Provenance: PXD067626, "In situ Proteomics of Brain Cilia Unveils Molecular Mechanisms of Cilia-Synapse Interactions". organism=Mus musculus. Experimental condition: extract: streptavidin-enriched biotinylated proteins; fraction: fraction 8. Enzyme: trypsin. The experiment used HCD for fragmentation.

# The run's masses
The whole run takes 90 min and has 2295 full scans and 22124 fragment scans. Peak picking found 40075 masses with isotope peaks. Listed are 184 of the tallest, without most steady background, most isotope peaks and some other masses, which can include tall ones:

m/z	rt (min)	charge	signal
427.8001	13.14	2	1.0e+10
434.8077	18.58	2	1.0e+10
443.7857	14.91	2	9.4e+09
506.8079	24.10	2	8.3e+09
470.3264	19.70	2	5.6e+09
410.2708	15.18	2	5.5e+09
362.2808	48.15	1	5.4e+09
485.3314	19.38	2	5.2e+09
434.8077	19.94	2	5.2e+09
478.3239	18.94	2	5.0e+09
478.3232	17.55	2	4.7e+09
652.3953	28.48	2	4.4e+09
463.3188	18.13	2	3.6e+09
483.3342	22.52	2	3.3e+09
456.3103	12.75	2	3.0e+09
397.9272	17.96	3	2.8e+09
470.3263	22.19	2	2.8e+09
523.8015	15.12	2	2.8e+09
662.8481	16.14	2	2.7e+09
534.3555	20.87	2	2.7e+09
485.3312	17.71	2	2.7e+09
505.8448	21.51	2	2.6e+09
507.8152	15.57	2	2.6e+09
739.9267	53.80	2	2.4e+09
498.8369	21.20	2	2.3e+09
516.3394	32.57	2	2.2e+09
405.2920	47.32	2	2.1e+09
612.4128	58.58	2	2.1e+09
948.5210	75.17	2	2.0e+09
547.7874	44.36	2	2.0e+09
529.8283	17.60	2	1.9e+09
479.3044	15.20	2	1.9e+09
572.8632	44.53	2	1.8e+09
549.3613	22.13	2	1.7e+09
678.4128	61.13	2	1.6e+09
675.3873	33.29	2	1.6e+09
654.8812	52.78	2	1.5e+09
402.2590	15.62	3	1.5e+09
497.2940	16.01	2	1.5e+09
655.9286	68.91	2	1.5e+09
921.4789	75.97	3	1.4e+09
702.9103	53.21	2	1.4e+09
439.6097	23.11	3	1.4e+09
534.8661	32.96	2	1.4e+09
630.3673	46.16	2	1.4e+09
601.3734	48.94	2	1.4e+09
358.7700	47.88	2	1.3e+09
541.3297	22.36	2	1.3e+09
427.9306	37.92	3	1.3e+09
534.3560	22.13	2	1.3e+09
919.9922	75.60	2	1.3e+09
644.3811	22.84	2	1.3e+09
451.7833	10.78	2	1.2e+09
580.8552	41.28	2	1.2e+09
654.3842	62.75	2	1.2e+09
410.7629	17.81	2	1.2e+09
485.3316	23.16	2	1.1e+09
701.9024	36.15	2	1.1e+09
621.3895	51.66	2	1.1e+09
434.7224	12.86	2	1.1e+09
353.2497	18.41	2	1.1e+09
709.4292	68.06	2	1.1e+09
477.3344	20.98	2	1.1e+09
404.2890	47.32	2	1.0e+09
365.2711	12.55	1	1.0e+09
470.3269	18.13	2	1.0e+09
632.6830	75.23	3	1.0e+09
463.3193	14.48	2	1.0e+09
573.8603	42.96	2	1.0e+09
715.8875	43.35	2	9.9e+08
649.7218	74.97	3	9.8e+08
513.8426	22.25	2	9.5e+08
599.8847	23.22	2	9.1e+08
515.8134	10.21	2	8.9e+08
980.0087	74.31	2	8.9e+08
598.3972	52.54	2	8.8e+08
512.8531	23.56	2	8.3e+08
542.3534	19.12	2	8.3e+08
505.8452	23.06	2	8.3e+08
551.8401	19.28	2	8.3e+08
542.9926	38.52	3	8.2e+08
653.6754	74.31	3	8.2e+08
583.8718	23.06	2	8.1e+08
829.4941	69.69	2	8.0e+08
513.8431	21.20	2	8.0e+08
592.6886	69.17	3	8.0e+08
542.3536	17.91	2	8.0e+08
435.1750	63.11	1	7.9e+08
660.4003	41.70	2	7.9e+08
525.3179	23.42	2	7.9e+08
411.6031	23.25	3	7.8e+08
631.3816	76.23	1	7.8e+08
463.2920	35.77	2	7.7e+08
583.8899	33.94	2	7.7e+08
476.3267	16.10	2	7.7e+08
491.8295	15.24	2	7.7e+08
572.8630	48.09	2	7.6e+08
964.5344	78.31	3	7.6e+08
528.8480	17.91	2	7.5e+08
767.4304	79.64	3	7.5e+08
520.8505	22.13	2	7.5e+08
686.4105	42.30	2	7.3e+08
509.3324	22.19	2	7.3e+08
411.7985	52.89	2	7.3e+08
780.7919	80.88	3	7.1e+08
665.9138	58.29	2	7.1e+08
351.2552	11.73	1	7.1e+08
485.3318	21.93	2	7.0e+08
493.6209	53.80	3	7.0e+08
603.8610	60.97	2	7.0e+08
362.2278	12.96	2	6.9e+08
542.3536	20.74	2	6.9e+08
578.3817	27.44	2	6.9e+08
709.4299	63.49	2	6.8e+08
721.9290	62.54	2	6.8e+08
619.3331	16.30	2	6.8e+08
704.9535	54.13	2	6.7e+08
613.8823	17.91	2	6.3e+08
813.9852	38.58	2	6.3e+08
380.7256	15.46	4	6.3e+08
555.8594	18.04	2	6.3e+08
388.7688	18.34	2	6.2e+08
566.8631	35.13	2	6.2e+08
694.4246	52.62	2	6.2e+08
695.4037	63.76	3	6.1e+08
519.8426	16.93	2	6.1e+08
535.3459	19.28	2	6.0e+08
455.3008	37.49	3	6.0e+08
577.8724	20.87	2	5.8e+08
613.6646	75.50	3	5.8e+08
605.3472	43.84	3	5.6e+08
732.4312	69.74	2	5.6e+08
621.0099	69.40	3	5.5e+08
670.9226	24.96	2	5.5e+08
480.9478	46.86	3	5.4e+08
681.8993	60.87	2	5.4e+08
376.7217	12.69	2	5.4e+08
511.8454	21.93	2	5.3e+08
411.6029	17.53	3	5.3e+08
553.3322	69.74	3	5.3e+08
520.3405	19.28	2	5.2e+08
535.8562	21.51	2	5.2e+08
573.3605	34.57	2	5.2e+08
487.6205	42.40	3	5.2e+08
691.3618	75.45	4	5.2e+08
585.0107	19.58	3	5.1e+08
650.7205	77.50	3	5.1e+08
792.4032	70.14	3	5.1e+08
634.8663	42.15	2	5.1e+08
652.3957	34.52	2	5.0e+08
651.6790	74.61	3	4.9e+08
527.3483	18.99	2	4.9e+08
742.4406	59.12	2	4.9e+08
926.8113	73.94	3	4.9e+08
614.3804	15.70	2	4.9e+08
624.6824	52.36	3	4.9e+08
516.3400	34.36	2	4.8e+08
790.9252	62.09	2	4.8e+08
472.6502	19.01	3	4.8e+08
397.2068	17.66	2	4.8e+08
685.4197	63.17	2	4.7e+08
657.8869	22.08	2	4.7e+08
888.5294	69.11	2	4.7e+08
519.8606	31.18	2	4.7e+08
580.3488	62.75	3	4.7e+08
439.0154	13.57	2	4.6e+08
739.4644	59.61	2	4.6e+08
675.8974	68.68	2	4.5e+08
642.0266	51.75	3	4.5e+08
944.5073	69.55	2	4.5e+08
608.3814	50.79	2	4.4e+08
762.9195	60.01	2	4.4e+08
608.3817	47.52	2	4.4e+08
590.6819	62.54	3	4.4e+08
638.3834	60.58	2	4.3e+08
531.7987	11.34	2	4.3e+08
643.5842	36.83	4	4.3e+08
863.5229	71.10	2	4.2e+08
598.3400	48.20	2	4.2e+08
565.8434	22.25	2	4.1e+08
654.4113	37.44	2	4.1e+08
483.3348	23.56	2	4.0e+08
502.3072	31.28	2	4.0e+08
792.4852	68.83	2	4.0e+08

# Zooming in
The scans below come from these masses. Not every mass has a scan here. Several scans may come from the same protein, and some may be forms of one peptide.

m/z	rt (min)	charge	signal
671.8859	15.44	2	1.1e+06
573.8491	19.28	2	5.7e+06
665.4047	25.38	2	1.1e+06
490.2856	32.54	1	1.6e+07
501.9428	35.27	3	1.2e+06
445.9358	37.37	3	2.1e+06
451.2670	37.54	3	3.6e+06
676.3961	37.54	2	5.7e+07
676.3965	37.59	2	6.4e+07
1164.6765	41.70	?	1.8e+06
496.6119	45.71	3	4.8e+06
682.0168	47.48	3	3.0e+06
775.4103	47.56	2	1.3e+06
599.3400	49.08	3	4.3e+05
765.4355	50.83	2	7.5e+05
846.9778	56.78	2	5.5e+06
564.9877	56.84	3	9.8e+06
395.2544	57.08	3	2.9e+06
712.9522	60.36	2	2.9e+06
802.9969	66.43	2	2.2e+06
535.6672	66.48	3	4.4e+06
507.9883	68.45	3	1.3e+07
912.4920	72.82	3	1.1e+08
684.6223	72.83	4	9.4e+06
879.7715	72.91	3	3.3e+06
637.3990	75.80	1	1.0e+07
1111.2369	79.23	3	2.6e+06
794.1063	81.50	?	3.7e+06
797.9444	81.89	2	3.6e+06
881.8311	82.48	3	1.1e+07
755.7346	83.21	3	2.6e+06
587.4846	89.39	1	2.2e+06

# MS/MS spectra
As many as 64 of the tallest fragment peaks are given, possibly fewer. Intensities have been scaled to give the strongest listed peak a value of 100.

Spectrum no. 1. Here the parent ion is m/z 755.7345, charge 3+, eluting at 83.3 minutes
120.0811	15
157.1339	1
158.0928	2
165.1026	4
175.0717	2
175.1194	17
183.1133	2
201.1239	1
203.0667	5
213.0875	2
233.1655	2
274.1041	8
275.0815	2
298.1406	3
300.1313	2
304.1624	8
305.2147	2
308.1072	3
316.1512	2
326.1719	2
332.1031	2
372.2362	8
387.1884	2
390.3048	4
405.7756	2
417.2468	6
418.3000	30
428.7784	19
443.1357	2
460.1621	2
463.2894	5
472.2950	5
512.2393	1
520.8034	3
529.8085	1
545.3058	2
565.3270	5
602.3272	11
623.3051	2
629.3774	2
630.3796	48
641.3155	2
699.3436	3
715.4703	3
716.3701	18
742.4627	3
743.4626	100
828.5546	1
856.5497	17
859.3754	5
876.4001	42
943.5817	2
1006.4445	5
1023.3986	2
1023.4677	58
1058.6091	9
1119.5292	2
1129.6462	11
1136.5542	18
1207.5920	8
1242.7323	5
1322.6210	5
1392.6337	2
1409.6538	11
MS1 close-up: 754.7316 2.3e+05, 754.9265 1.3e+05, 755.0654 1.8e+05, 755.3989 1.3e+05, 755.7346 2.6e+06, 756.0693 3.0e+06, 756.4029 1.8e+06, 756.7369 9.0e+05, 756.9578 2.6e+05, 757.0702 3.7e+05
Marked peaks: y1 +R 175.1194; y2 +E 304.1624; y3 +I 417.2468; y4 +Q 545.3058; y5 +G 602.3272; y6 +N 716.3701; y7 +C[Carbamidomethyl] 876.4001; y8 +F 1023.4677; y8^2+ 512.2393; y9 +L 1136.5542; y10 +A 1207.5920; y11 +D 1322.6210; y12 +S 1409.6538; b1 +[TMTpro]-L 418.3000; b3 +PD 630.3796; b4 +L 743.4626; b5 +I 856.5497; b6 +S 943.5817; b7 +D 1058.6091; b8 +A 1129.6462; b9 +L 1242.7323; y1-NH3 158.0928; y6-NH3 699.3436; y7-NH3 859.3754; y8-NH3 1006.4445; y9-NH3 1119.5292; y12-NH3 1392.6337; a1 390.3048; a4 715.4703; a5 828.5546; int(SD-CO) 175.0717; int(IS-H2O) 183.1133; int(IS) 201.1239; int(SD) 203.0667; int(PD) 213.0875; int(SDA) 274.1041; int(C[Carbamidomethyl]N) 275.0815; int(ISD-H2O) 298.1406; int(NGQ) 300.1313; int(FC[Carbamidomethyl]) 308.1072; int(ISD) 316.1512; int(PDL) 326.1719; int(C[Carbamidomethyl]NG) 332.1031; int(ISDA) 387.1884; int(C[Carbamidomethyl]NGQ) 460.1621; int(PDLISD) 641.3155; imm(F) 120.0811; intact tag 305.2147
Assignment: [TMTpro]-LPDLISDALFC[Carbamidomethyl]NGQIER [0.99]
From: Neurexin-1 (Nrxn1, Q9CS84)

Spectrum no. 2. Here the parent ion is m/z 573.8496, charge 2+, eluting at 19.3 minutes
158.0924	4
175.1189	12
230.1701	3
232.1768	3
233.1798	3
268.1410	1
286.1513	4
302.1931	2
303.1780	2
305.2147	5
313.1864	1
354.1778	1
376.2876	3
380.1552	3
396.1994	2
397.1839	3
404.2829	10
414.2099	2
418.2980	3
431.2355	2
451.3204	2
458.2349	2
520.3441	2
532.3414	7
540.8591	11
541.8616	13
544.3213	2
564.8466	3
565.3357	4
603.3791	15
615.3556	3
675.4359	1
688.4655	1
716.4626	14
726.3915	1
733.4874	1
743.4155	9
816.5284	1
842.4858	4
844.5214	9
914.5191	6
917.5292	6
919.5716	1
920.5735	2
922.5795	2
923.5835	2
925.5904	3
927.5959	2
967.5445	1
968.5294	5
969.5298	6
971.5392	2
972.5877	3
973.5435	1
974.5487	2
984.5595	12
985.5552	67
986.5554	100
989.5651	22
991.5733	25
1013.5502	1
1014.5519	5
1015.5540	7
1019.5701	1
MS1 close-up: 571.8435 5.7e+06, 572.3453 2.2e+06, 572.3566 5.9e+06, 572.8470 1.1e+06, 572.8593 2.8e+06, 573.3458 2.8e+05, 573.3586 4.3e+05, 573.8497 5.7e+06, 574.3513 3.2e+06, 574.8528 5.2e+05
Marked peaks: y1 +R 175.1189; y2 +Q 303.1780; y3 +Q 431.2355; y4 +L 544.3213; y5 +A 615.3556; y6 +Q 743.4155; b1 +[TMTpro]-V 404.2829; b2 +Q 532.3414; b3 +A 603.3791; b4 +L 716.4626; b5 +Q 844.5214; b6 +Q 972.5877; y1-NH3 158.0924; y2-NH3 286.1513; y3-NH3 414.2099; y6-NH3 726.3915; a1 376.2876; a4 688.4655; a5 816.5284; p-H2O^2+ 564.8466; p-NH3^2+ 565.3357; int(QAL) 313.1864; intact tag 305.2147
Assignment: [TMTpro]-VQALQQR [0.99]
From: cGMP-dependent 3',5'-cyclic phosphodiesterase (Pde2a, Q922S4)

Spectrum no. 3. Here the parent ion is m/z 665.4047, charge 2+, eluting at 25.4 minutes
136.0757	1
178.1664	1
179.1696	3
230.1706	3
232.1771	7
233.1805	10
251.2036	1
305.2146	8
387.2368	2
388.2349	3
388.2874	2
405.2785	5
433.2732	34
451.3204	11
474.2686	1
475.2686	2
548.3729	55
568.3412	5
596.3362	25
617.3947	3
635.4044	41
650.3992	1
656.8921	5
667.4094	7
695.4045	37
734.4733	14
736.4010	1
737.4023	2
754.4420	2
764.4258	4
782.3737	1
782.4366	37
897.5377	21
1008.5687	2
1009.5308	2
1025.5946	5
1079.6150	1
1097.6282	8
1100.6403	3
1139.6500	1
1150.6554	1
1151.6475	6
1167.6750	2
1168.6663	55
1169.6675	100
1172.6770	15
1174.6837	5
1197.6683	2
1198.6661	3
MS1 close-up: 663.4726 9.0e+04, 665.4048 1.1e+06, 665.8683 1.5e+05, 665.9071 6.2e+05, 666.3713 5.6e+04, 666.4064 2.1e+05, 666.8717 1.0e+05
Marked peaks: y1 +K[TMTpro] 451.3204; y2 +P 548.3729; y3 +S 635.4044; y4 +V 734.4733; b3 +[TMTpro]-YAG 596.3362; b4 +V 695.4045; b5 +S 782.4366; y3-H2O 617.3947; b5-H2O 764.4258; a3 568.3412; a4 667.4094; a5 754.4420; p-NH3^2+ 656.8921; imm(Y) 136.0757; intact tag 305.2146
Assignment: [TMTpro]-YAGVSPK[TMTpro] [0.35]
From: A disintegrin and metalloproteinase with thrombospondin motifs 1 (Adamts1, P97857), if the peptide is right

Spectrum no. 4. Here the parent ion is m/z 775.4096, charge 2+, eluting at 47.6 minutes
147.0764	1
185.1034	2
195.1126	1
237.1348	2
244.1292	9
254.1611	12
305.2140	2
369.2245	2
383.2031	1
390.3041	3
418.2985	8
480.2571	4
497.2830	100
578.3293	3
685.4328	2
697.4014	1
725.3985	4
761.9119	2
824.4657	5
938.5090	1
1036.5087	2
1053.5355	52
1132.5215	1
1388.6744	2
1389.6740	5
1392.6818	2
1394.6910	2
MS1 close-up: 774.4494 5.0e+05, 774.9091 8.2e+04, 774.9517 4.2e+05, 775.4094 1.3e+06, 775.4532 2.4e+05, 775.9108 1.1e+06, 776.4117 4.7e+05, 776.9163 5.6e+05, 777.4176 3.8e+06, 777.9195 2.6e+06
Marked peaks: y1 +Q 147.0764; y2 +P 244.1292; y4 +PR 497.2830; y9 1132.5215; b1 +[TMTpro]-I 418.2985; b2 +C[Carbamidomethyl] 578.3293; b3 +F 725.3985; b4 +V 824.4657; b5 +N 938.5090; b6 +D 1053.5355; y3-NH3 383.2031; y4-NH3 480.2571; b6-NH3 1036.5087; a1 390.3041; a3 697.4014; int(PR) 254.1611; intact tag 305.2140
Assignment: [TMTpro]-IC[Carbamidomethyl]FVNDPRPQ [0.99]
From: Bleomycin hydrolase (Blmh, Q8R016)

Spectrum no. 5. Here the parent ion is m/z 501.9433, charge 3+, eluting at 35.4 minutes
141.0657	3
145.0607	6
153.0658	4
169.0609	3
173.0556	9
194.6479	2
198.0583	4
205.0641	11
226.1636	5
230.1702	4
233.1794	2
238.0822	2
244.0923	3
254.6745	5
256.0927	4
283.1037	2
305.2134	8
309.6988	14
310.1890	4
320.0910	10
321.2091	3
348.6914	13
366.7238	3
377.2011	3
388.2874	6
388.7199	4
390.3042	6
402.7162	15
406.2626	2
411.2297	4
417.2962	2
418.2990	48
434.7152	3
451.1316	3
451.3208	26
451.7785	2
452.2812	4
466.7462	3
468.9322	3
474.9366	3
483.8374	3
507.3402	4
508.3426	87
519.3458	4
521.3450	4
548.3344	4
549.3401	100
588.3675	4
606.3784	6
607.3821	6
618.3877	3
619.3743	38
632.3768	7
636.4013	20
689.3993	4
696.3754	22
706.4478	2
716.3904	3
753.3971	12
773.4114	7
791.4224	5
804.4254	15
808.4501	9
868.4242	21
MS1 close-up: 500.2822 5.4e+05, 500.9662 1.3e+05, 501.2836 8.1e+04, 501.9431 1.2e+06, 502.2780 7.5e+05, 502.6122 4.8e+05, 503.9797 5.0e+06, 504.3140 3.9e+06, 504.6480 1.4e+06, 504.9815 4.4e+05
Marked peaks: y1 +K[TMTpro] 451.3208; y1^2+ 226.1636; y2 +G 508.3426; y2^2+ 254.6745; y3 +Q 636.4013; y5 +GD 808.4501; b1 +[TMTpro]-L 418.2990; b2 +M 549.3401; b3 +M[Oxidation] 696.3754; b4 +G 753.3971; b5 +D 868.4242; y3-H2O 618.3877; y3-NH3 619.3743; y3-NH3^2+ 310.1890; y5-NH3 791.4224; b3-CH4SO 632.3768; b4-CH4SO 689.3993; b5-CH4SO 804.4254; a1 390.3042; a2 521.3450; int(GD-CO) 145.0607; int(GD) 173.0556; int(M[Oxidation]G) 205.0641; int(DQ) 244.0923; int(M[Oxidation]GD) 320.0910; int(MM[Oxidation]GD) 451.1316; intact tag 305.2134
Assignment: [TMTpro]-LMM[Oxidation]GDQGK[TMTpro] [0.99]
From: Neurexin-1 (Nrxn1, Q9CS84)

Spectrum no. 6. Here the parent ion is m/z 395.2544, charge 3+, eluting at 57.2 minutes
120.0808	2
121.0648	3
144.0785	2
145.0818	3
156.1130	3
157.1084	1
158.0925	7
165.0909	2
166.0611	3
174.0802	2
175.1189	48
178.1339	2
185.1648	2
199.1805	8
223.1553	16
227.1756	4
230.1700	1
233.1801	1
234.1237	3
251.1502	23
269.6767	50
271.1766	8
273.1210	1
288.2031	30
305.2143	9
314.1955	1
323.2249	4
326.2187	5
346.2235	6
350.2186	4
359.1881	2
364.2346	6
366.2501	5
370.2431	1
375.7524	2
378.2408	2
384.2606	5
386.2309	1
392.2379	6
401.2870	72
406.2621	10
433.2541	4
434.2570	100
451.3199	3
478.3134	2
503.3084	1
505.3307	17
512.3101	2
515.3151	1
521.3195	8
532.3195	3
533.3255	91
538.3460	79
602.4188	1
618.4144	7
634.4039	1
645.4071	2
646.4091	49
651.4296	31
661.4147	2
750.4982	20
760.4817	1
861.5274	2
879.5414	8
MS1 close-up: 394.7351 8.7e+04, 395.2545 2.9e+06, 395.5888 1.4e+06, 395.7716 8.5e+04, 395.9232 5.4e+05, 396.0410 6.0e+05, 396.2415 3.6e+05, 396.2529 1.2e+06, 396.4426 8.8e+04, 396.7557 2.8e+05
Marked peaks: y1 +R 175.1189; y2 +L 288.2031; y3 +L 401.2870; y4 +H 538.3460; y4^2+ 269.6767; y5 +L 651.4296; y5^2+ 326.2187; y6 +V 750.4982; y6^2+ 375.7524; b1 +[TMTpro]-E 434.2570; b2 +V 533.3255; b3 +L 646.4091; b4^2+ +H 392.2379; y1-H2O 157.1084; y1-NH3 158.0925; y2-NH3 271.1766; y3-NH3 384.2606; y4-NH3 521.3195; y5-NH3 634.4039; b2-H2O 515.3151; a1 406.2621; a3 618.4144; int(LL-CO) 199.1805; int(LH-CO) 223.1553; int(LL) 227.1756; int(LH) 251.1502; int(VLH) 350.2186; int(LHL) 364.2346; intact tag 305.2143
Assignment: [TMTpro]-EVLHLLR [0.99]
From: FERM and PDZ domain-containing protein 2 (Frmpd2, A0A140LI67) (or a close relative)

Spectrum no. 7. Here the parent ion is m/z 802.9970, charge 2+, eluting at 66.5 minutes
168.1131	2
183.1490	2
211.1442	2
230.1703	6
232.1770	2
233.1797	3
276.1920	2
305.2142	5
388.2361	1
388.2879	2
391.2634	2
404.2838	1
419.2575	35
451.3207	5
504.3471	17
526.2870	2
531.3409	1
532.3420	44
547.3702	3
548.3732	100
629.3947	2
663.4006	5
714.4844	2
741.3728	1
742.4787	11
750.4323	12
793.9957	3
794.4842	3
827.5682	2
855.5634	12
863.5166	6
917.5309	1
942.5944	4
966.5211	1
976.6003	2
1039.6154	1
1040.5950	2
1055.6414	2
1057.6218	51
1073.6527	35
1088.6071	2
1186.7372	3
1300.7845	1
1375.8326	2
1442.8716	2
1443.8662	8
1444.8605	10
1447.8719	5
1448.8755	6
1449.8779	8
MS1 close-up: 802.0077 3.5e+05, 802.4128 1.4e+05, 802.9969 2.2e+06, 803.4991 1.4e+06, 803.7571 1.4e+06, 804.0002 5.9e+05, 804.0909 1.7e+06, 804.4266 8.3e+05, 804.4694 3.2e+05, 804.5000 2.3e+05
Marked peaks: y1 +K[TMTpro] 451.3207; y2 +P 548.3732; y3 +D 663.4006; y4 +S 750.4323; y5 +I 863.5166; y6 +L 976.6003; y7 +P 1073.6527; y8 +I 1186.7372; b1 +[TMTpro]-N 419.2575; b2 +I 532.3420; b3 +P 629.3947; b4 +L 742.4787; b5 +I 855.5634; b6 +S 942.5944; b7 +D 1057.6218; y2-NH3 531.3409; y7-H2O 1055.6414; b7-H2O 1039.6154; b7-NH3 1040.5950; a1 391.2634; a2 504.3471; a4 714.4844; a5 827.5682; p-H2O^2+ 793.9957; p-NH3^2+ 794.4842; int(IP-CO) 183.1490; int(IP) 211.1442; int(PLISD) 526.2870; intact tag 305.2142
Assignment: [TMTpro]-NIPLISDPK[TMTpro] [0.99]
From: Peroxiredoxin-1 (Prdx1, P35700)

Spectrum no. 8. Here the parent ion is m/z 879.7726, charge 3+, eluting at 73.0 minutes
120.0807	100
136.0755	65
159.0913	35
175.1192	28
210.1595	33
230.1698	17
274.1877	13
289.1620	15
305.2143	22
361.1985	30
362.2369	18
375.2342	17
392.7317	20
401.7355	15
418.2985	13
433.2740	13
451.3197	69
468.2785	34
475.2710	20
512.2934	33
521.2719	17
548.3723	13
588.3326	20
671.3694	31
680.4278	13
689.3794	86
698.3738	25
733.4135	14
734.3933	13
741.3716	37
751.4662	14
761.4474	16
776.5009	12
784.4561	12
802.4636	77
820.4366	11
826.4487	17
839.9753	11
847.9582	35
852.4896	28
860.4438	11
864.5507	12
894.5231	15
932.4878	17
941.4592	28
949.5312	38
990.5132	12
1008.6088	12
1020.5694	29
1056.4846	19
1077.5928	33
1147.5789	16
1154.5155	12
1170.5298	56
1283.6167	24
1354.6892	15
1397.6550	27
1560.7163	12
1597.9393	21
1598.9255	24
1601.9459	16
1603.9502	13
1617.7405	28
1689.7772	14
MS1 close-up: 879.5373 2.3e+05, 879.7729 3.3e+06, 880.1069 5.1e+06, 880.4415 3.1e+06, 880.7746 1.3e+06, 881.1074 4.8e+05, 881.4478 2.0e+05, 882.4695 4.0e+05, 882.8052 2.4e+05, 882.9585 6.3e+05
Marked peaks: y1 +R 175.1192; y2 +V 274.1877; y3 +T 375.2342; y4 +H 512.2934; y5 +W 698.3738; y7 +NE 941.4592; y8 +D 1056.4846; y9 +N 1170.5298; y10 +L 1283.6167; y11 +N 1397.6550; y12 +Y 1560.7163; y13 +G 1617.7405; b1 +[TMTpro]-G 362.2369; b3 +PE 588.3326; b4 +T 689.3794; b5 +L 802.4636; b6 +F 949.5312; b7 +A 1020.5694; b8 +G 1077.5928; b10 +YN 1354.6892; b4-H2O 671.3694; b5-H2O 784.4561; imm(F) 120.0807; imm(Y) 136.0755; imm(W) 159.0913; intact tag 305.2143
Assignment: [TMTpro]-GPETLFAGYNLNDNEWHTVR [0.99]
From: Neurexin-1 (Nrxn1, Q9CS84)

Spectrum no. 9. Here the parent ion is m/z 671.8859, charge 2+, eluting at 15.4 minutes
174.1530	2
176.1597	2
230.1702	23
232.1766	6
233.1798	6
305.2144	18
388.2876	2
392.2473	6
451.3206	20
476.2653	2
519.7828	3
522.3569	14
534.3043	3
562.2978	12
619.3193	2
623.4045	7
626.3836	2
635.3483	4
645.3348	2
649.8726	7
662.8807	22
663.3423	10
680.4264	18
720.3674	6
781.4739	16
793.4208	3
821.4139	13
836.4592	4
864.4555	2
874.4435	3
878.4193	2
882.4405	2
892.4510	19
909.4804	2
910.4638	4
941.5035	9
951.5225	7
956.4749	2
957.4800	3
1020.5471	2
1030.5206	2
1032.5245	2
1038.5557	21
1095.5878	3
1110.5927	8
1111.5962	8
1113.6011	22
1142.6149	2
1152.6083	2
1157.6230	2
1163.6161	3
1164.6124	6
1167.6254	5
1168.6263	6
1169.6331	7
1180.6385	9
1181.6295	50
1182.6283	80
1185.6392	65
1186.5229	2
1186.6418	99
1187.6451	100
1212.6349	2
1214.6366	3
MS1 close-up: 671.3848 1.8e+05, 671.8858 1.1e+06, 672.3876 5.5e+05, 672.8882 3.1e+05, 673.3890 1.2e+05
Marked peaks: y1 +K[TMTpro] 451.3206; y2 +A 522.3569; y3 +T 623.4045; y4 +G 680.4264; y5 +T 781.4739; y6 +C[Carbamidomethyl] 941.5035; b2 +[TMTpro]-PC[Carbamidomethyl] 562.2978; b3 +T 663.3423; b4 +G 720.3674; b5 +T 821.4139; b6 +A 892.4510; b3-H2O 645.3348; b6-H2O 874.4435; a2 534.3043; a3 635.3483; a5 793.4208; a6 864.4555; p-H2O^2+ 662.8807; intact tag 305.2144
Assignment: [TMTpro]-PC[Carbamidomethyl]TGTAK[TMTpro] [0.99]
From: Somatostatin receptor type 3 (Sstr3, P30935)

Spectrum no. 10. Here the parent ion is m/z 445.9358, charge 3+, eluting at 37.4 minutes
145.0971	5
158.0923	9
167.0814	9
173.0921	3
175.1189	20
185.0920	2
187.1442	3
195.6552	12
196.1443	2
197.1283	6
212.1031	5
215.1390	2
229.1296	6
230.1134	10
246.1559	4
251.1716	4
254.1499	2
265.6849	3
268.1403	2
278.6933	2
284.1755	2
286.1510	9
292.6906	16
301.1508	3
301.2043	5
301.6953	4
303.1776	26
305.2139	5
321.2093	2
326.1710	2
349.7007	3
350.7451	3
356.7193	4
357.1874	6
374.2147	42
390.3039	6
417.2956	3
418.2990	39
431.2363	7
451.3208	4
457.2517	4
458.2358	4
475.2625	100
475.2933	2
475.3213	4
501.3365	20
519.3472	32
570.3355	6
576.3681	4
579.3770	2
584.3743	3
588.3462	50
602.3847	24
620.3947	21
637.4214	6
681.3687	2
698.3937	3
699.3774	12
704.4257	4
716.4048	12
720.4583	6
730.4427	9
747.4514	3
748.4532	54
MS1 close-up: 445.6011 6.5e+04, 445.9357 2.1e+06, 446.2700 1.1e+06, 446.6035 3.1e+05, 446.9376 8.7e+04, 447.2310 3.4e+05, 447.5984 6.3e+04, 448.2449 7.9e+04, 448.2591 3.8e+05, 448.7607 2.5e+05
Marked peaks: y1 +R 175.1189; y2 +A 246.1559; y3 +G 303.1776; y4 +A 374.2147; y5 +T 475.2625; y6 +I 588.3462; y7 +Q 716.4048; b1 +[TMTpro]-I 418.2990; b2 +T 519.3472; b3 +T 620.3947; b4 +Q 748.4532; y1-NH3 158.0923; y2-NH3 229.1296; y3-NH3 286.1510; y4-NH3 357.1874; y5-H2O 457.2517; y5-NH3 458.2358; y6-H2O 570.3355; y7-H2O 698.3937; y7-NH3 699.3774; y7-H2O^2+ 349.7007; b2-H2O 501.3365; b3-H2O 602.3847; b4-H2O 730.4427; a1 390.3039; a4 720.4583; int(TA-CO) 145.0971; int(TA) 173.0921; int(IT-CO) 187.1442; int(IT-H2O) 197.1283; int(TQ-H2O) 212.1031; int(IT) 215.1390; int(TQ) 230.1134; int(TAGA) 301.1508; intact tag 305.2139
Assignment: [TMTpro]-ITTQITAGAR [0.99]
From: Neurexin-1 (Nrxn1, Q9CS84)

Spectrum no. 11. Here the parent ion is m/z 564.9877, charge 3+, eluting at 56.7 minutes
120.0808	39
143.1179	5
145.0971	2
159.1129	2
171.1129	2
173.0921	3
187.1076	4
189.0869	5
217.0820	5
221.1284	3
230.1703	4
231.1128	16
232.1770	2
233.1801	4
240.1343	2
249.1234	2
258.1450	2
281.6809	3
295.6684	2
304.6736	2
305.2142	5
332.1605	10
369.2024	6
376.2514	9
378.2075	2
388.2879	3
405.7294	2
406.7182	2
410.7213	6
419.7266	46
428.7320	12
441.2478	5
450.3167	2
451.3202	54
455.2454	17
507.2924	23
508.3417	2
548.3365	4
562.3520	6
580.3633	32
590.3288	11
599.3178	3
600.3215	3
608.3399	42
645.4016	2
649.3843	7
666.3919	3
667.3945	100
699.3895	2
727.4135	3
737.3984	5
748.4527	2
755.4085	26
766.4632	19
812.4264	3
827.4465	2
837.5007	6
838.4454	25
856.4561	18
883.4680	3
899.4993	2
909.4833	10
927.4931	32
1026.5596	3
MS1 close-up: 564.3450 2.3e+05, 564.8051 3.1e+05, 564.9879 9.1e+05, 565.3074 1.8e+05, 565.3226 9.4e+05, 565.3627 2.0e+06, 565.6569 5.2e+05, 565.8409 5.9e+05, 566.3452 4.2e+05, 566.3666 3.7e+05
Marked peaks: y1 +K[TMTpro] 451.3202; y2 +E 580.3633; y3 +S 667.3945; y4 +V 766.4632; y5 +A 837.5007; b1 +[TMTpro]-A 376.2514; b2 +M 507.2924; b3 +T 608.3399; b4 +F 755.4085; b5 +T 856.4561; b6 +A 927.4931; b7 +V 1026.5596; y2-H2O 562.3520; y2-H2O^2+ 281.6809; y3-H2O 649.3843; y4-H2O 748.4527; b3-H2O 590.3288; b4-H2O 737.3984; b5-H2O 838.4454; b6-H2O 909.4833; a4 727.4135; a6 899.4993; int(AV-CO) 143.1179; int(TA-CO) 145.0971; int(VS-CO) 159.1129; int(AV) 171.1129; int(TA) 173.0921; int(VS) 187.1076; int(SE-CO) 189.0869; int(SE) 217.0820; int(TF-CO) 221.1284; int(TF-H2O) 231.1128; int(AVS-H2O) 240.1343; int(TF) 249.1234; int(AVS) 258.1450; imm(F) 120.0808; intact tag 305.2142
Assignment: [TMTpro]-AMTFTAVSEK[TMTpro] [0.99]
From: Bleomycin hydrolase (Blmh, Q8R016)

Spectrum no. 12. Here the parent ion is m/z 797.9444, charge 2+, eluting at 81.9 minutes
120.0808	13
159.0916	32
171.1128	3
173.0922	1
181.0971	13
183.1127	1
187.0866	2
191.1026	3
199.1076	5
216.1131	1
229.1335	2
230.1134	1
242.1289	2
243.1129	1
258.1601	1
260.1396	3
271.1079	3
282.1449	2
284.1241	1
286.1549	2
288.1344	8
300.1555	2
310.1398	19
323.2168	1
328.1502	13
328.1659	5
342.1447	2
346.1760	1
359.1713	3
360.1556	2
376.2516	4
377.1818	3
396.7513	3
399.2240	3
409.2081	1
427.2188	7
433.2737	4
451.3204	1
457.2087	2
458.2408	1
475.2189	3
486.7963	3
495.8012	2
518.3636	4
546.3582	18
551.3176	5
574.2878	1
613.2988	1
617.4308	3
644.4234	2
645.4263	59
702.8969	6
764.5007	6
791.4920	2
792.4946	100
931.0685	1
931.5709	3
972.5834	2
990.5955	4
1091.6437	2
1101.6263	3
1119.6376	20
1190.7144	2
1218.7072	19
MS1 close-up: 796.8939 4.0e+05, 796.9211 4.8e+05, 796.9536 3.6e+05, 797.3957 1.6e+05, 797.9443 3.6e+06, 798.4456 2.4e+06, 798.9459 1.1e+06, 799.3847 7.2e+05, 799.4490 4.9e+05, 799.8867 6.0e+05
Marked peaks: y2 +TA 191.1026; y3 +W 377.1818; b1 +[TMTpro]-A 376.2516; b2 +G 433.2737; b3 +L 546.3582; b4 +V 645.4263; b5 +F 792.4946; b7 +PT 990.5955; b8 +E 1119.6376; b9 +V 1218.7072; y2-H2O 173.0922; y3-H2O 359.1713; y4-H2O 458.2408; b7-H2O 972.5834; b8-H2O 1101.6263; a3 518.3636; a4 617.4308; a5 764.5007; a8 1091.6437; a9 1190.7144; int(GL) 171.1128; int(PT-H2O) 181.0971; int(PT) 199.1076; int(VW-CO) 258.1601; int(WT-CO) 260.1396; int(VW) 286.1549; int(WT) 288.1344; int(PTE-H2O) 310.1398; int(PTE) 328.1502; int(FPT-H2O) 328.1659; int(FPT) 346.1760; int(PTEV) 427.2188; int(FPTE) 475.2189; int(PTEVW) 613.2988; imm(F) 120.0808; imm(W) 159.0916
Assignment: [TMTpro]-AGLVFPTEVWTA [0.99]
From: Neurexin-1 (Nrxn1, Q9CS84)

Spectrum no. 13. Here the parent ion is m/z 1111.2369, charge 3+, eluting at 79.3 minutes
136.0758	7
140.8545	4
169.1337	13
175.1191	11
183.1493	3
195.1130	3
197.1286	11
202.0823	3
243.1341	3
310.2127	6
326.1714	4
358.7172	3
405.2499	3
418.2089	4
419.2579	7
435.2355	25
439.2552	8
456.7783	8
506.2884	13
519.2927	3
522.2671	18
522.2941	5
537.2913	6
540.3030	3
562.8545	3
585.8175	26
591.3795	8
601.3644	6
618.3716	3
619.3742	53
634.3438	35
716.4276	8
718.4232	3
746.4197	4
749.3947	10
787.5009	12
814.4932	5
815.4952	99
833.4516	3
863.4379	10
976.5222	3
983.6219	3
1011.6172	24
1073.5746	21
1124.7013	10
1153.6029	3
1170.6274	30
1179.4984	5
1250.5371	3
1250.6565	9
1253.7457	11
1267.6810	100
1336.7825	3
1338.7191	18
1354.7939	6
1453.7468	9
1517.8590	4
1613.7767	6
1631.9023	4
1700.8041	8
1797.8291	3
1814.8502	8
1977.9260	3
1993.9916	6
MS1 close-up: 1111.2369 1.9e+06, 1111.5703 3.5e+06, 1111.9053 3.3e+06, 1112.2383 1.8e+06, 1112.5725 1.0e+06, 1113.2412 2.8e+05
Marked peaks: y1 +R 175.1191; y3 +PY 435.2355; y4 +S 522.2671; y6 +NL 749.3947; y7 +N 863.4379; y8 +L 976.5222; y9 +P 1073.5746; y9^2+ 537.2913; y10 +P 1170.6274; y10^2+ 585.8175; y11 +P 1267.6810; y11^2+ 634.3438; y12 +A 1338.7191; y13 +D 1453.7468; y14 +C[Carbamidomethyl] 1613.7767; y15 +S 1700.8041; y16 +N 1814.8502; y17 +Y 1977.9260; b1 +[TMTpro]-N 419.2579; b2 +S 506.2884; b3 +L 619.3742; b4 +P 716.4276; b5 +V 815.4952; b7 +PV 1011.6172; b8 +L 1124.7013; b9 +E 1253.7457; b10 +T 1354.7939; b11 +Y 1517.8590; b12 +N 1631.9023; b15 +SC[Carbamidomethyl]D 1993.9916; y3-NH3 418.2089; y10-NH3 1153.6029; y11-NH3 1250.6565; y16-NH3 1797.8291; b3-H2O 601.3644; b10-H2O 1336.7825; a3 591.3795; a5 787.5009; a7 983.6219; int(PV-CO) 169.1337; int(PP) 195.1130; int(PV) 197.1286; int(NS) 202.0823; int(LE) 243.1341; int(LPV) 310.2127; int(PPPL) 405.2499; int(PVLE) 439.2552; int(PPPLN) 519.2927; int(PVLET) 540.3030; imm(Y) 136.0758
Assignment: [TMTpro]-NSLPVPVLETYNSC[Carbamidomethyl]DAPPPLNNLSPYR [0.99]
From: Actin-binding protein WASF2 (Wasf2, Q8BH43)

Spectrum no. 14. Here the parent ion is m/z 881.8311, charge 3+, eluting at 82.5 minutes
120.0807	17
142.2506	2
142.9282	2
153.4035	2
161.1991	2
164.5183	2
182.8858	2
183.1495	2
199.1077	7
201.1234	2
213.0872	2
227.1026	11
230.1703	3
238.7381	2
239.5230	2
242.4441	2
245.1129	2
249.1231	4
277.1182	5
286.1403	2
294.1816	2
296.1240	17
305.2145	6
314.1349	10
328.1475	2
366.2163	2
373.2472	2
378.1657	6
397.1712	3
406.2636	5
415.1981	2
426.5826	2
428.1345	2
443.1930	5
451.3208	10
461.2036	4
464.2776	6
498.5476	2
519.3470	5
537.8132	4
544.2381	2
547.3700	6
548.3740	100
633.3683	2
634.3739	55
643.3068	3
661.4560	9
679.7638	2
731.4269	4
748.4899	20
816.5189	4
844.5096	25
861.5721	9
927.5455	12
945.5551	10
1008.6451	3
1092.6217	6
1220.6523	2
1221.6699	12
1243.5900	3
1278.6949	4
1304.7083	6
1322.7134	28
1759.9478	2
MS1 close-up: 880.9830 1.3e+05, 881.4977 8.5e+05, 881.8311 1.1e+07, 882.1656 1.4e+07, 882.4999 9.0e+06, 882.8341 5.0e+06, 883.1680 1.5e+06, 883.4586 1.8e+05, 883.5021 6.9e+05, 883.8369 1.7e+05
Marked peaks: y1 +K[TMTpro] 451.3208; y2 +P 548.3740; y3 +L 661.4560; y4 +S 748.4899; y5 +I 861.5721; y6 +F 1008.6451; b1 +[TMTpro]-T 406.2636; b2 +L 519.3470; b3 +D 634.3739; b4 +P 731.4269; b5 +I 844.5096; b6 +T 945.5551; b7 +F 1092.6217; b8 +E 1221.6699; b9 +T 1322.7134; b6-H2O 927.5455; b9-H2O 1304.7083; a5 816.5189; int(TP) 199.1077; int(IS) 201.1234; int(DP) 213.0872; int(PE) 227.1026; int(TF) 249.1231; int(FE) 277.1182; int(PES-H2O) 296.1240; int(PES) 314.1349; int(TFE) 378.1657; int(PESF) 461.2036; imm(F) 120.0807; intact tag 305.2145
Assignment: [TMTpro]-TLDPITFETPESFISLPK[TMTpro] [0.99]
From: Neurexin-1 (Nrxn1, Q9CS84)

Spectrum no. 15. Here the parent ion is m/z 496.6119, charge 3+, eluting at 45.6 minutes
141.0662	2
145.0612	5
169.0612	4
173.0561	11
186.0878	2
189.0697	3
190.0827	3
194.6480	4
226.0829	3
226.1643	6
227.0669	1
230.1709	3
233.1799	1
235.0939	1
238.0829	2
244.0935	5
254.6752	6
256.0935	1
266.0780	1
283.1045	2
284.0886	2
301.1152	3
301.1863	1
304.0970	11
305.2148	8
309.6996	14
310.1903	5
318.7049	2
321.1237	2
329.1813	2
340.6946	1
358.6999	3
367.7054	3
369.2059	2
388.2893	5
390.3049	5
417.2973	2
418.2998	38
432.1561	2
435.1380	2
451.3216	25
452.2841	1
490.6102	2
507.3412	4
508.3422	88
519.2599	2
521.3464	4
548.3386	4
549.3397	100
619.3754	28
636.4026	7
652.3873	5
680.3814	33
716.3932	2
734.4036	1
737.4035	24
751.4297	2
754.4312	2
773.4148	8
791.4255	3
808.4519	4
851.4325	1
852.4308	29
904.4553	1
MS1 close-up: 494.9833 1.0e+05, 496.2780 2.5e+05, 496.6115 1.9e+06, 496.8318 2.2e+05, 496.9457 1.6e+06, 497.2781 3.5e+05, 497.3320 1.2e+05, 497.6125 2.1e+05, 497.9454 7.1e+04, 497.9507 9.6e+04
Relative to scan 5, this peptide measures about 15.99 Da lighter. Recurring here: scan 5's b1, b2, y1, y1^2+, y2, y2^2+, y3 and y5. Moved by the same mass: that scan's b3 to 680.3814, b4 to 737.4035, b5 to 852.4308.
Marked peaks: y1 +K[TMTpro] 451.3216; y1^2+ 226.1643; y2 +G 508.3422; y2^2+ 254.6752; y3 +Q 636.4026; y3^2+ 318.7049; y4 +D 751.4297; y5 +G 808.4519; b1 +[TMTpro]-L 418.2998; b2 +M 549.3397; b3 +M 680.3814; b4 +G 737.4035; b5 +D 852.4308; y3-NH3 619.3754; y3-NH3^2+ 310.1903; y4-NH3 734.4036; y4-NH3^2+ 367.7054; y5-NH3 791.4255; a1 390.3049; a2 521.3464; a3 652.3873; p-H2O^3+ 490.6102; int(GD-CO) 145.0612; int(GD) 173.0561; int(QG) 186.0878; int(MG) 189.0697; int(DQ) 244.0935; int(GDQ) 301.1152; int(MGD) 304.0970; int(MGDQ) 432.1561; int(MMGD) 435.1380; intact tag 305.2148
Assignment: [TMTpro]-LMMGDQGK[TMTpro] [0.99]
From: Neurexin-1 (Nrxn1, Q9CS84)

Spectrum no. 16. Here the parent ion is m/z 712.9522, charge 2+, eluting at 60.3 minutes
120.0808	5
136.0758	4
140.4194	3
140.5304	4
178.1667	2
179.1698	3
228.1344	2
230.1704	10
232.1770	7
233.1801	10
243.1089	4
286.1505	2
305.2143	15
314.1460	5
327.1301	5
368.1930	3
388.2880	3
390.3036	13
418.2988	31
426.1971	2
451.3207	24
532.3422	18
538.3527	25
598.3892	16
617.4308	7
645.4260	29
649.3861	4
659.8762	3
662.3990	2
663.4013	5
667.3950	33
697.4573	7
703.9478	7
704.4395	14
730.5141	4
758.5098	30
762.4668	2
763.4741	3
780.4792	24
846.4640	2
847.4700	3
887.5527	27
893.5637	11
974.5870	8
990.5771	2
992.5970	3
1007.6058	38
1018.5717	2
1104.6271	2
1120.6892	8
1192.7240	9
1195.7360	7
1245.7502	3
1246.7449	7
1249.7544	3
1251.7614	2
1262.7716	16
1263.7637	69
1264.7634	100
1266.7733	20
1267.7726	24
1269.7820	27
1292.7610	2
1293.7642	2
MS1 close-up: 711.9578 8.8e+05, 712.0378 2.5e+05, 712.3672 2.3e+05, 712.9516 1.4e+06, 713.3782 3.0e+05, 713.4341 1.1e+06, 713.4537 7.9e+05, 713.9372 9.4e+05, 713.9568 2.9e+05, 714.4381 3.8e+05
Marked peaks: y1 +K[TMTpro] 451.3207; y2 +S 538.3527; y3 +E 667.3950; y4 +L 780.4792; y5 +L 893.5637; y7 +GG 1007.6058; b1 +[TMTpro]-L 418.2988; b3 +GG 532.3422; b4 +L 645.4260; b5 +L 758.5098; b6 +E 887.5527; b7 +S 974.5870; y3-H2O 649.3861; y4-H2O 762.4668; y7-NH3 990.5771; a1 390.3036; a4 617.4308; a5 730.5141; p-H2O^2+ 703.9478; p-NH3^2+ 704.4395; int(GGL) 228.1344; intact tag 305.2143
Assignment: [TMTpro]-LGGLLESK[TMTpro] [0.99]
From: Cancer-associated gene 1 protein homolog (Cage1, Q5IR70)

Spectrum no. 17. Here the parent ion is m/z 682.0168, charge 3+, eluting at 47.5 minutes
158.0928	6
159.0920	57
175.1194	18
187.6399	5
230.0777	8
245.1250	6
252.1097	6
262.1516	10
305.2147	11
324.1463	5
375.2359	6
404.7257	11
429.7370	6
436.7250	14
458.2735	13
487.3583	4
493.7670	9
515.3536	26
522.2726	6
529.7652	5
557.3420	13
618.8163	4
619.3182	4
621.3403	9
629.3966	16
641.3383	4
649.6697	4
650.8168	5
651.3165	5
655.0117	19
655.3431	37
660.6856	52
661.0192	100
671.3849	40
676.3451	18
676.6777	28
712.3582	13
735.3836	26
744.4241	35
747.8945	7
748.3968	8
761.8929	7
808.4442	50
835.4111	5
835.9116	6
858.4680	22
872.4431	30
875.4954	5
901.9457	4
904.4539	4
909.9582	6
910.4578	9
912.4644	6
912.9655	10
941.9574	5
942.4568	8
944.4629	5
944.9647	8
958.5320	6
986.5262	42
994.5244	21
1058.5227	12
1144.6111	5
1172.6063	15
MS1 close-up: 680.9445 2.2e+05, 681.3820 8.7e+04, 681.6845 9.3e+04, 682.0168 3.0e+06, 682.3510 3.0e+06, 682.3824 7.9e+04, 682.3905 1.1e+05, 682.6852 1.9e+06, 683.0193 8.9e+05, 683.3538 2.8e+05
Marked peaks: y1 +R 175.1194; y2 +S 262.1516; y3 +I 375.2359; y4 +M[Oxidation] 522.2726; y5 +V 621.3403; y6 +N 735.3836; y7 +H 872.4431; y7^2+ 436.7250; y8 +W 1058.5227; y8^2+ 529.7652; y10^2+ +NQ 650.8168; b2 +[TMTpro]-PL 515.3536; b3 +N 629.3966; b4 +D 744.4241; b5 +N 858.4680; b6 +Q 986.5262; b7 +W 1172.6063; b8^2+ +H 655.3431; b9^2+ +N 712.3582; b10^2+ +V 761.8929; b11^2+ +M[Oxidation] 835.4111; y1-NH3 158.0928; y2-NH3 245.1250; y4-CH4SO 458.2735; y5-CH4SO 557.3420; y6-CH4SO 671.3849; y7-CH4SO 808.4442; y7-CH4SO^2+ 404.7257; y8-CH4SO 994.5244; y10-CH4SO^2+ 618.8163; a2 487.3583; a6 958.5320; a7 1144.6111; p-CH4SO^3+ 660.6856; p-NH3^3+ 676.3451; int(ND) 230.0777; int(HN) 252.1097; int(WH) 324.1463; imm(W) 159.0920; intact tag 305.2147; y10-CH4SO^2+ 13C 619.3182; y10^2+ 13C 651.3165; p-CH4SO^3+ 13C 661.0192; p-NH3^3+ 13C 676.6777; b11^2+ 13C 835.9116
Assignment: [TMTpro]-PLNDNQWHNVM[Oxidation]ISR [0.99]
From: Neurexin-1 (Nrxn1, Q9CS84)

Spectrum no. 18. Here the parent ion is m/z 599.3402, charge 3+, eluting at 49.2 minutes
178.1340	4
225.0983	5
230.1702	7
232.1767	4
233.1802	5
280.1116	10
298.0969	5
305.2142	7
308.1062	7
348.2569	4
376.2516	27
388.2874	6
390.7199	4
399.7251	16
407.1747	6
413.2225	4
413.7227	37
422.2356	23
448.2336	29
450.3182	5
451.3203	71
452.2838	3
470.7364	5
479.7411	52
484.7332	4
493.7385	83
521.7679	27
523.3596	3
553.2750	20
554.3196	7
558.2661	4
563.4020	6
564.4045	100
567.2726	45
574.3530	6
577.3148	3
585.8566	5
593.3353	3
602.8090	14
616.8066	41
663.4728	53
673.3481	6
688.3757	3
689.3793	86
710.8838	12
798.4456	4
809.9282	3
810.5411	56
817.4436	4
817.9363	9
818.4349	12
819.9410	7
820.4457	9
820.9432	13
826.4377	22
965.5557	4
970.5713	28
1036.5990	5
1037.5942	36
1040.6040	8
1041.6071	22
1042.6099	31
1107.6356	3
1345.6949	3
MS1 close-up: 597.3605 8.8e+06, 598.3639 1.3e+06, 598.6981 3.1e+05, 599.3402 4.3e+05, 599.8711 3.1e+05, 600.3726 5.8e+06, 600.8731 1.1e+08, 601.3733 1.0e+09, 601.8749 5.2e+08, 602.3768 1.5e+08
Marked peaks: y1 +K[TMTpro] 451.3203; y2 +L 564.4045; y3 +V 663.4728; y4 +F 810.5411; y5 +C[Carbamidomethyl] 970.5713; y6 +H 1107.6356; y6^2+ 554.3196; y9^2+ +PTD 710.8838; b1 +[TMTpro]-A 376.2516; b3 +PT 574.3530; b4 +D 689.3793; b5 +H 826.4377; b5^2+ 413.7227; b6^2+ +C[Carbamidomethyl] 493.7385; b7^2+ +F 567.2726; b8^2+ +V 616.8066; b9 +L 1345.6949; b9^2+ 673.3481; b6-H2O^2+ 484.7332; b7-H2O^2+ 558.2661; a1 348.2569; a5 798.4456; p-H2O^3+ 593.3353; int(C[Carbamidomethyl]F-CO) 280.1116; int(HC[Carbamidomethyl]) 298.0969; int(C[Carbamidomethyl]F) 308.1062; int(C[Carbamidomethyl]FV) 407.1747; intact tag 305.2142
Assignment: [TMTpro]-APTDHC[Carbamidomethyl]FVLK[TMTpro] [0.99]
From: Amyloid beta A4 precursor protein-binding family B member 1-interacting protein (Apbb1ip, Q8R5A3)

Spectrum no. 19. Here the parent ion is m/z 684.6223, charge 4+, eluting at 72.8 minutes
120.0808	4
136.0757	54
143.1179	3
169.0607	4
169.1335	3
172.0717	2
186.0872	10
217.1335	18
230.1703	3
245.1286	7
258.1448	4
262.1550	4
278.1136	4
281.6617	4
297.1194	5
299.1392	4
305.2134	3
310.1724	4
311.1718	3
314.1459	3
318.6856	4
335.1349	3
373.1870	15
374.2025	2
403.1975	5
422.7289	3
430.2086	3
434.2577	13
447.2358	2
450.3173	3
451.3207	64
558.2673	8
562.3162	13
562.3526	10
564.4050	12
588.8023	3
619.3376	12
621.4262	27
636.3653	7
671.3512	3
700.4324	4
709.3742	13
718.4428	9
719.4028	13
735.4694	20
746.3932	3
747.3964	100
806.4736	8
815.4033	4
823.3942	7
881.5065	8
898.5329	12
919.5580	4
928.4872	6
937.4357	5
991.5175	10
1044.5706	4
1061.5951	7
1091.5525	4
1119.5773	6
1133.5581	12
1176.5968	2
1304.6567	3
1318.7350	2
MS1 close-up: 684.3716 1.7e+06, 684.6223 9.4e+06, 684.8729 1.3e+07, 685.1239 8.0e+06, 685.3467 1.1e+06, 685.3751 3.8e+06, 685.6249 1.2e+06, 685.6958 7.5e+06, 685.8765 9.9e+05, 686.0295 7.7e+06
Marked peaks: y1 +K[TMTpro] 451.3207; y2 +L 564.4050; y3 +G 621.4262; y4 +N 735.4694; y5 +Y 898.5329; y6 +Y 1061.5951; y9 +SGL 1318.7350; b1 +[TMTpro]-E 434.2577; b2 +Q 562.3162; b3 +G 619.3376; b4 +Q 747.3964; b6 +PF 991.5175; b7 +Q 1119.5773; b8 +G 1176.5968; b9 +Q 1304.6567; y4-NH3 718.4428; y5-NH3 881.5065; y6-NH3 1044.5706; a4 719.4028; int(NG) 172.0717; int(QG) 186.0872; int(PF-CO) 217.1335; int(PF) 245.1286; int(LSG) 258.1448; int(YN) 278.1136; int(QGQ) 314.1459; int(YNG) 335.1349; int(QPF) 373.1870; int(GQPF) 430.2086; int(PFQGQ) 558.2673; int(PFQGQL) 671.3512; imm(F) 120.0808; imm(Y) 136.0757; intact tag 305.2134
Assignment: [TMTpro]-EQGQPFQGQLSGLYYNGLK[TMTpro] [0.99]
From: Neurexin-1 (Nrxn1, Q9CS84)

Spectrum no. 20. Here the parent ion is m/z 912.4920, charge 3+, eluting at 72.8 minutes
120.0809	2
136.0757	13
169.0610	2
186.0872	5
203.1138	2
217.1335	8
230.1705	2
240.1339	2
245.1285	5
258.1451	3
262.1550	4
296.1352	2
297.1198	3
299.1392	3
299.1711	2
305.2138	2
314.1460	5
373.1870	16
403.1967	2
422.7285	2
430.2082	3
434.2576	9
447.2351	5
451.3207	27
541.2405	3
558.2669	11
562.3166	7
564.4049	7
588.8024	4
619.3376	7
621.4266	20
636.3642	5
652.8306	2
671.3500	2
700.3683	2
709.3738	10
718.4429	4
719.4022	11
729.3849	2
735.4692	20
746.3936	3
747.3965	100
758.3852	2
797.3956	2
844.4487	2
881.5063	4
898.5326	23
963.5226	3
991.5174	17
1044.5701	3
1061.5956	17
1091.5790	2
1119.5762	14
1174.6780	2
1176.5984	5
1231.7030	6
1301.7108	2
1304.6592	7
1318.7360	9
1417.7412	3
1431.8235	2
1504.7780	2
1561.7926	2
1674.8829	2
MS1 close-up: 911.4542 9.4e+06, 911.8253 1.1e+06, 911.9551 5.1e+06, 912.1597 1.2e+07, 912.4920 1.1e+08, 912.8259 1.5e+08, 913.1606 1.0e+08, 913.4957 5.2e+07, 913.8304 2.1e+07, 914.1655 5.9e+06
The same neutral mass as scan 19, at another charge and at about the same time. Shared peaks include scan 19's b9, y1, y2, y3, y4, y5, y6 and y9.
Marked peaks: y1 +K[TMTpro] 451.3207; y2 +L 564.4049; y3 +G 621.4266; y4 +N 735.4692; y5 +Y 898.5326; y6 +Y 1061.5956; y7 +L 1174.6780; y8 +G 1231.7030; y9 +S 1318.7360; y10 +L 1431.8235; b1 +[TMTpro]-E 434.2576; b2 +Q 562.3166; b3 +G 619.3376; b4 +Q 747.3965; b5 +P 844.4487; b6 +F 991.5174; b7 +Q 1119.5762; b8 +G 1176.5984; b9 +Q 1304.6592; b10 +L 1417.7412; b11 +S 1504.7780; b12 +G 1561.7926; b13 +L 1674.8829; y4-NH3 718.4429; y5-NH3 881.5063; y6-NH3 1044.5701; y9-NH3 1301.7108; b4-H2O 729.3849; a4 719.4022; a6 963.5226; a7 1091.5790; int(QG) 186.0872; int(PF-CO) 217.1335; int(LSG-H2O) 240.1339; int(PF) 245.1285; int(LSG) 258.1451; int(GQL) 299.1711; int(QGQ) 314.1460; int(QPF) 373.1870; int(GQPF) 430.2082; int(PFQGQ) 558.2669; int(PFQGQL) 671.3500; imm(F) 120.0809; imm(Y) 136.0757; intact tag 305.2138
Assignment: [TMTpro]-EQGQPFQGQLSGLYYNGLK[TMTpro] [0.99]
From: Neurexin-1 (Nrxn1, Q9CS84)

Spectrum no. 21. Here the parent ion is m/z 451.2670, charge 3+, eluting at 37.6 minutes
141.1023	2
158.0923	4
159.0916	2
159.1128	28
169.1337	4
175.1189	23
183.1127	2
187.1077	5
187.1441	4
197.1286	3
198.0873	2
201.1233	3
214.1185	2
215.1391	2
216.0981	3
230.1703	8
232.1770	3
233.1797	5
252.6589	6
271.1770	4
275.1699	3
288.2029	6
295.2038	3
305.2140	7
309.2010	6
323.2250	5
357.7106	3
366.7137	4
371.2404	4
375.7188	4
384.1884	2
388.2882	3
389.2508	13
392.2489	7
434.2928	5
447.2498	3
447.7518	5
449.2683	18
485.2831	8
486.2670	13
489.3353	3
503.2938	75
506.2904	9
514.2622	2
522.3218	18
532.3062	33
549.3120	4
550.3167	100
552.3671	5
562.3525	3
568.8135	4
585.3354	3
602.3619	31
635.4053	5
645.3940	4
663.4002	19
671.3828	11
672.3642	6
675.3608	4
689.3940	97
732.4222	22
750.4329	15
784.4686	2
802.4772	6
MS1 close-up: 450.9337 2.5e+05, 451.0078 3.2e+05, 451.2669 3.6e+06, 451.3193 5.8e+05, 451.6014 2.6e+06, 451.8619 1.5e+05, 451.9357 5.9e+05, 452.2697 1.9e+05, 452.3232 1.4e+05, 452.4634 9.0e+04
Marked peaks: y1 +R 175.1189; y2 +L 288.2029; y3 +T 389.2508; y4 +N 503.2938; y5 +V 602.3619; y6 +S 689.3940; y7 +I 802.4772; b1 +[TMTpro]-S 392.2489; b2 +G 449.2683; b3 +T 550.3167; b4 +I 663.4002; b5 +S 750.4329; y1-NH3 158.0923; y2-NH3 271.1770; y3-H2O 371.2404; y4-H2O 485.2831; y4-NH3 486.2670; y5-NH3 585.3354; y6-H2O 671.3828; y6-NH3 672.3642; y7-H2O 784.4686; b3-H2O 532.3062; b4-H2O 645.3940; b5-H2O 732.4222; a3 522.3218; a4 635.4053; int(SV-CO) 159.1128; int(IS-H2O) 183.1127; int(SV) 187.1077; int(TI-CO) 187.1441; int(TI-H2O) 197.1286; int(NT-H2O) 198.0873; int(IS) 201.1233; int(VN) 214.1185; int(TI) 215.1391; int(NT) 216.0981; intact tag 305.2140
Assignment: [TMTpro]-SGTISVNTLR [0.99]
From: Neurexin-1 (Nrxn1, Q9CS84)

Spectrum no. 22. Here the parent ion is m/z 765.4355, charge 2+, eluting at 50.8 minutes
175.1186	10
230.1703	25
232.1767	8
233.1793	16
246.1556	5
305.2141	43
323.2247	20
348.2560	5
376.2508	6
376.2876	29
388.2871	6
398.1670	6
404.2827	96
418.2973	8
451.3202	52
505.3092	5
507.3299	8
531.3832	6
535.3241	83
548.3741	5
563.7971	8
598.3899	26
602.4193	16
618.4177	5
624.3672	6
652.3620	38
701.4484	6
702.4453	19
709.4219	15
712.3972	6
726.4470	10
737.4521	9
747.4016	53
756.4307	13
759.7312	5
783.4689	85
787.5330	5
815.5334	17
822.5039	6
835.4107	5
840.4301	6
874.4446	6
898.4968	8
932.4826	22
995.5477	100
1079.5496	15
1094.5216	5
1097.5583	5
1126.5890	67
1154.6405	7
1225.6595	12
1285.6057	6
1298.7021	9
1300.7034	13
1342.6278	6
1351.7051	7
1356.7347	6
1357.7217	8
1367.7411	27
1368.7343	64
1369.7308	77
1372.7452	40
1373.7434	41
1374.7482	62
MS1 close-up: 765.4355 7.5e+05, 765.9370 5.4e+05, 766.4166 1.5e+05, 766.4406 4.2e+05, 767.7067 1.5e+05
Marked peaks: y1 +K[TMTpro] 451.3202; y2 +F 598.3899; y3 +Q 726.4470; y4 +G 783.4689; y5 +D 898.4968; y6 +P 995.5477; y7 +M 1126.5890; y7^2+ 563.7971; b1 +[TMTpro]-V 404.2827; b2 +M 535.3241; b4 +PD 747.4016; b6 +GQ 932.4826; b7 +F 1079.5496; y3-NH3 709.4219; a1 376.2876; a2 507.3299; p-H2O^2+ 756.4307; int(PDGQ) 398.1670; intact tag 305.2141
Assignment: [TMTpro]-VMPDGQFK[TMTpro] [0.99]
From: Peroxiredoxin-1 (Prdx1, P35700)

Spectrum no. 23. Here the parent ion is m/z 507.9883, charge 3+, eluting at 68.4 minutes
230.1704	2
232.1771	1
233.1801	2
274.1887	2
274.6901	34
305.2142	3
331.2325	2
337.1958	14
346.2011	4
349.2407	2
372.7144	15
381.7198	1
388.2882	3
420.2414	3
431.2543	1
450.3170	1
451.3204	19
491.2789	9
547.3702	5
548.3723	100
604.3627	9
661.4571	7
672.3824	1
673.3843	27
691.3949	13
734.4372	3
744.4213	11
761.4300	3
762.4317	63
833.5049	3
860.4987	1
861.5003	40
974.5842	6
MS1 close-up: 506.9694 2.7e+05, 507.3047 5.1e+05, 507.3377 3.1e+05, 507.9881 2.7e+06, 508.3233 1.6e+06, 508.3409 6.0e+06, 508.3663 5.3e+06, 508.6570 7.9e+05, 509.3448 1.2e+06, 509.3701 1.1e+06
Marked peaks: y1 +K[TMTpro] 451.3204; y2 +P 548.3723; y2^2+ 274.6901; y3 +L 661.4571; y3^2+ 331.2325; b1 +[TMTpro]-D 420.2414; b2 +A 491.2789; b3 +L 604.3627; b4 +S 691.3949; b5 +A 762.4317; b6 +V 861.5003; b7 +L 974.5842; b4-H2O 673.3843; b5-H2O 744.4213; a5 734.4372; a6 833.5049; intact tag 305.2142
Assignment: [TMTpro]-DALSAVLPK[TMTpro] [0.99]
From: cGMP-dependent 3',5'-cyclic phosphodiesterase (Pde2a, Q922S4)

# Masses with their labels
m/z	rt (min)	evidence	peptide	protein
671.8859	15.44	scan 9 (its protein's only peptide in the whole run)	[TMTpro]-PC[Carbamidomethyl]TGTAK[TMTpro]	Sstr3 (rests on one peptide)
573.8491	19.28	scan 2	[TMTpro]-VQALQQR	Pde2a
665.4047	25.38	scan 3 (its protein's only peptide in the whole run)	[TMTpro]-YAGVSPK[TMTpro] (only a guess)	Adamts1, if the peptide is right (rests on one peptide)
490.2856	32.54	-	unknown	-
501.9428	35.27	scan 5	[TMTpro]-LMM[Oxidation]GDQGK[TMTpro]	Nrxn1
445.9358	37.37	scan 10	[TMTpro]-ITTQITAGAR	Nrxn1
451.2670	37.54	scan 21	[TMTpro]-SGTISVNTLR	Nrxn1
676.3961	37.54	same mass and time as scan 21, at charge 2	[TMTpro]-SGTISVNTLR	Nrxn1
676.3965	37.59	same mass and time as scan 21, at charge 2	[TMTpro]-SGTISVNTLR	Nrxn1
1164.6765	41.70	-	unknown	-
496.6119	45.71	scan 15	[TMTpro]-LMMGDQGK[TMTpro]	Nrxn1
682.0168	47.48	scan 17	[TMTpro]-PLNDNQWHNVM[Oxidation]ISR	Nrxn1
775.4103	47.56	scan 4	[TMTpro]-IC[Carbamidomethyl]FVNDPRPQ	Blmh
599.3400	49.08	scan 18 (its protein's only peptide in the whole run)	[TMTpro]-APTDHC[Carbamidomethyl]FVLK[TMTpro]	Apbb1ip (rests on one peptide)
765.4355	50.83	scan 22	[TMTpro]-VMPDGQFK[TMTpro]	Prdx1
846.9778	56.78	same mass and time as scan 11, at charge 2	[TMTpro]-AMTFTAVSEK[TMTpro]	Blmh
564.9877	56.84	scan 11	[TMTpro]-AMTFTAVSEK[TMTpro]	Blmh
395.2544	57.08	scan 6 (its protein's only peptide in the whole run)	[TMTpro]-EVLHLLR	Frmpd2 (or a close relative) (rests on one peptide)
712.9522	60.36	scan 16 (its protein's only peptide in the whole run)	[TMTpro]-LGGLLESK[TMTpro]	Cage1 (rests on one peptide)
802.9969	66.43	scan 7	[TMTpro]-NIPLISDPK[TMTpro]	Prdx1
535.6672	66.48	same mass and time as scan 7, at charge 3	[TMTpro]-NIPLISDPK[TMTpro]	Prdx1
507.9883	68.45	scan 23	[TMTpro]-DALSAVLPK[TMTpro]	Pde2a
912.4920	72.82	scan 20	[TMTpro]-EQGQPFQGQLSGLYYNGLK[TMTpro]	Nrxn1
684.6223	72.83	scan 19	[TMTpro]-EQGQPFQGQLSGLYYNGLK[TMTpro]	Nrxn1
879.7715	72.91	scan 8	[TMTpro]-GPETLFAGYNLNDNEWHTVR	Nrxn1
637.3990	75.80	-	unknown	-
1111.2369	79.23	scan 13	[TMTpro]-NSLPVPVLETYNSC[Carbamidomethyl]DAPPPLNNLSPYR	Wasf2
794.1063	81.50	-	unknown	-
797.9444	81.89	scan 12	[TMTpro]-AGLVFPTEVWTA	Nrxn1
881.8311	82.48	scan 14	[TMTpro]-TLDPITFETPESFISLPK[TMTpro]	Nrxn1
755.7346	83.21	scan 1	[TMTpro]-LPDLISDALFC[Carbamidomethyl]NGQIER	Nrxn1
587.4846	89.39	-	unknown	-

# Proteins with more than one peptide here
- Scans 1, 5, 8, 10, 12, 14, 15, 17, 19, 20 and 21: 9 peptides of Neurexin-1 (Nrxn1, Q9CS84). These scans cover residues 268-275, 485-502, 593-602, 630-641, 801-820, 989-1002, 1016-1025, 1069-1085 and 1295-1313 of its 1514 residues.
- Scans 2 and 23: 2 peptides of cGMP-dependent 3',5'-cyclic phosphodiesterase (Pde2a, Q922S4). These scans cover residues 67-75 and 189-195 of its 939 residues.
- Scans 4 and 11: 2 peptides of Bleomycin hydrolase (Blmh, Q8R016). These scans cover residues 268-277 and 373-382 of its 455 residues.
- Scans 7 and 22: 2 peptides of Peroxiredoxin-1 (Prdx1, P35700). These scans cover residues 20-27 and 101-109 of its 199 residues.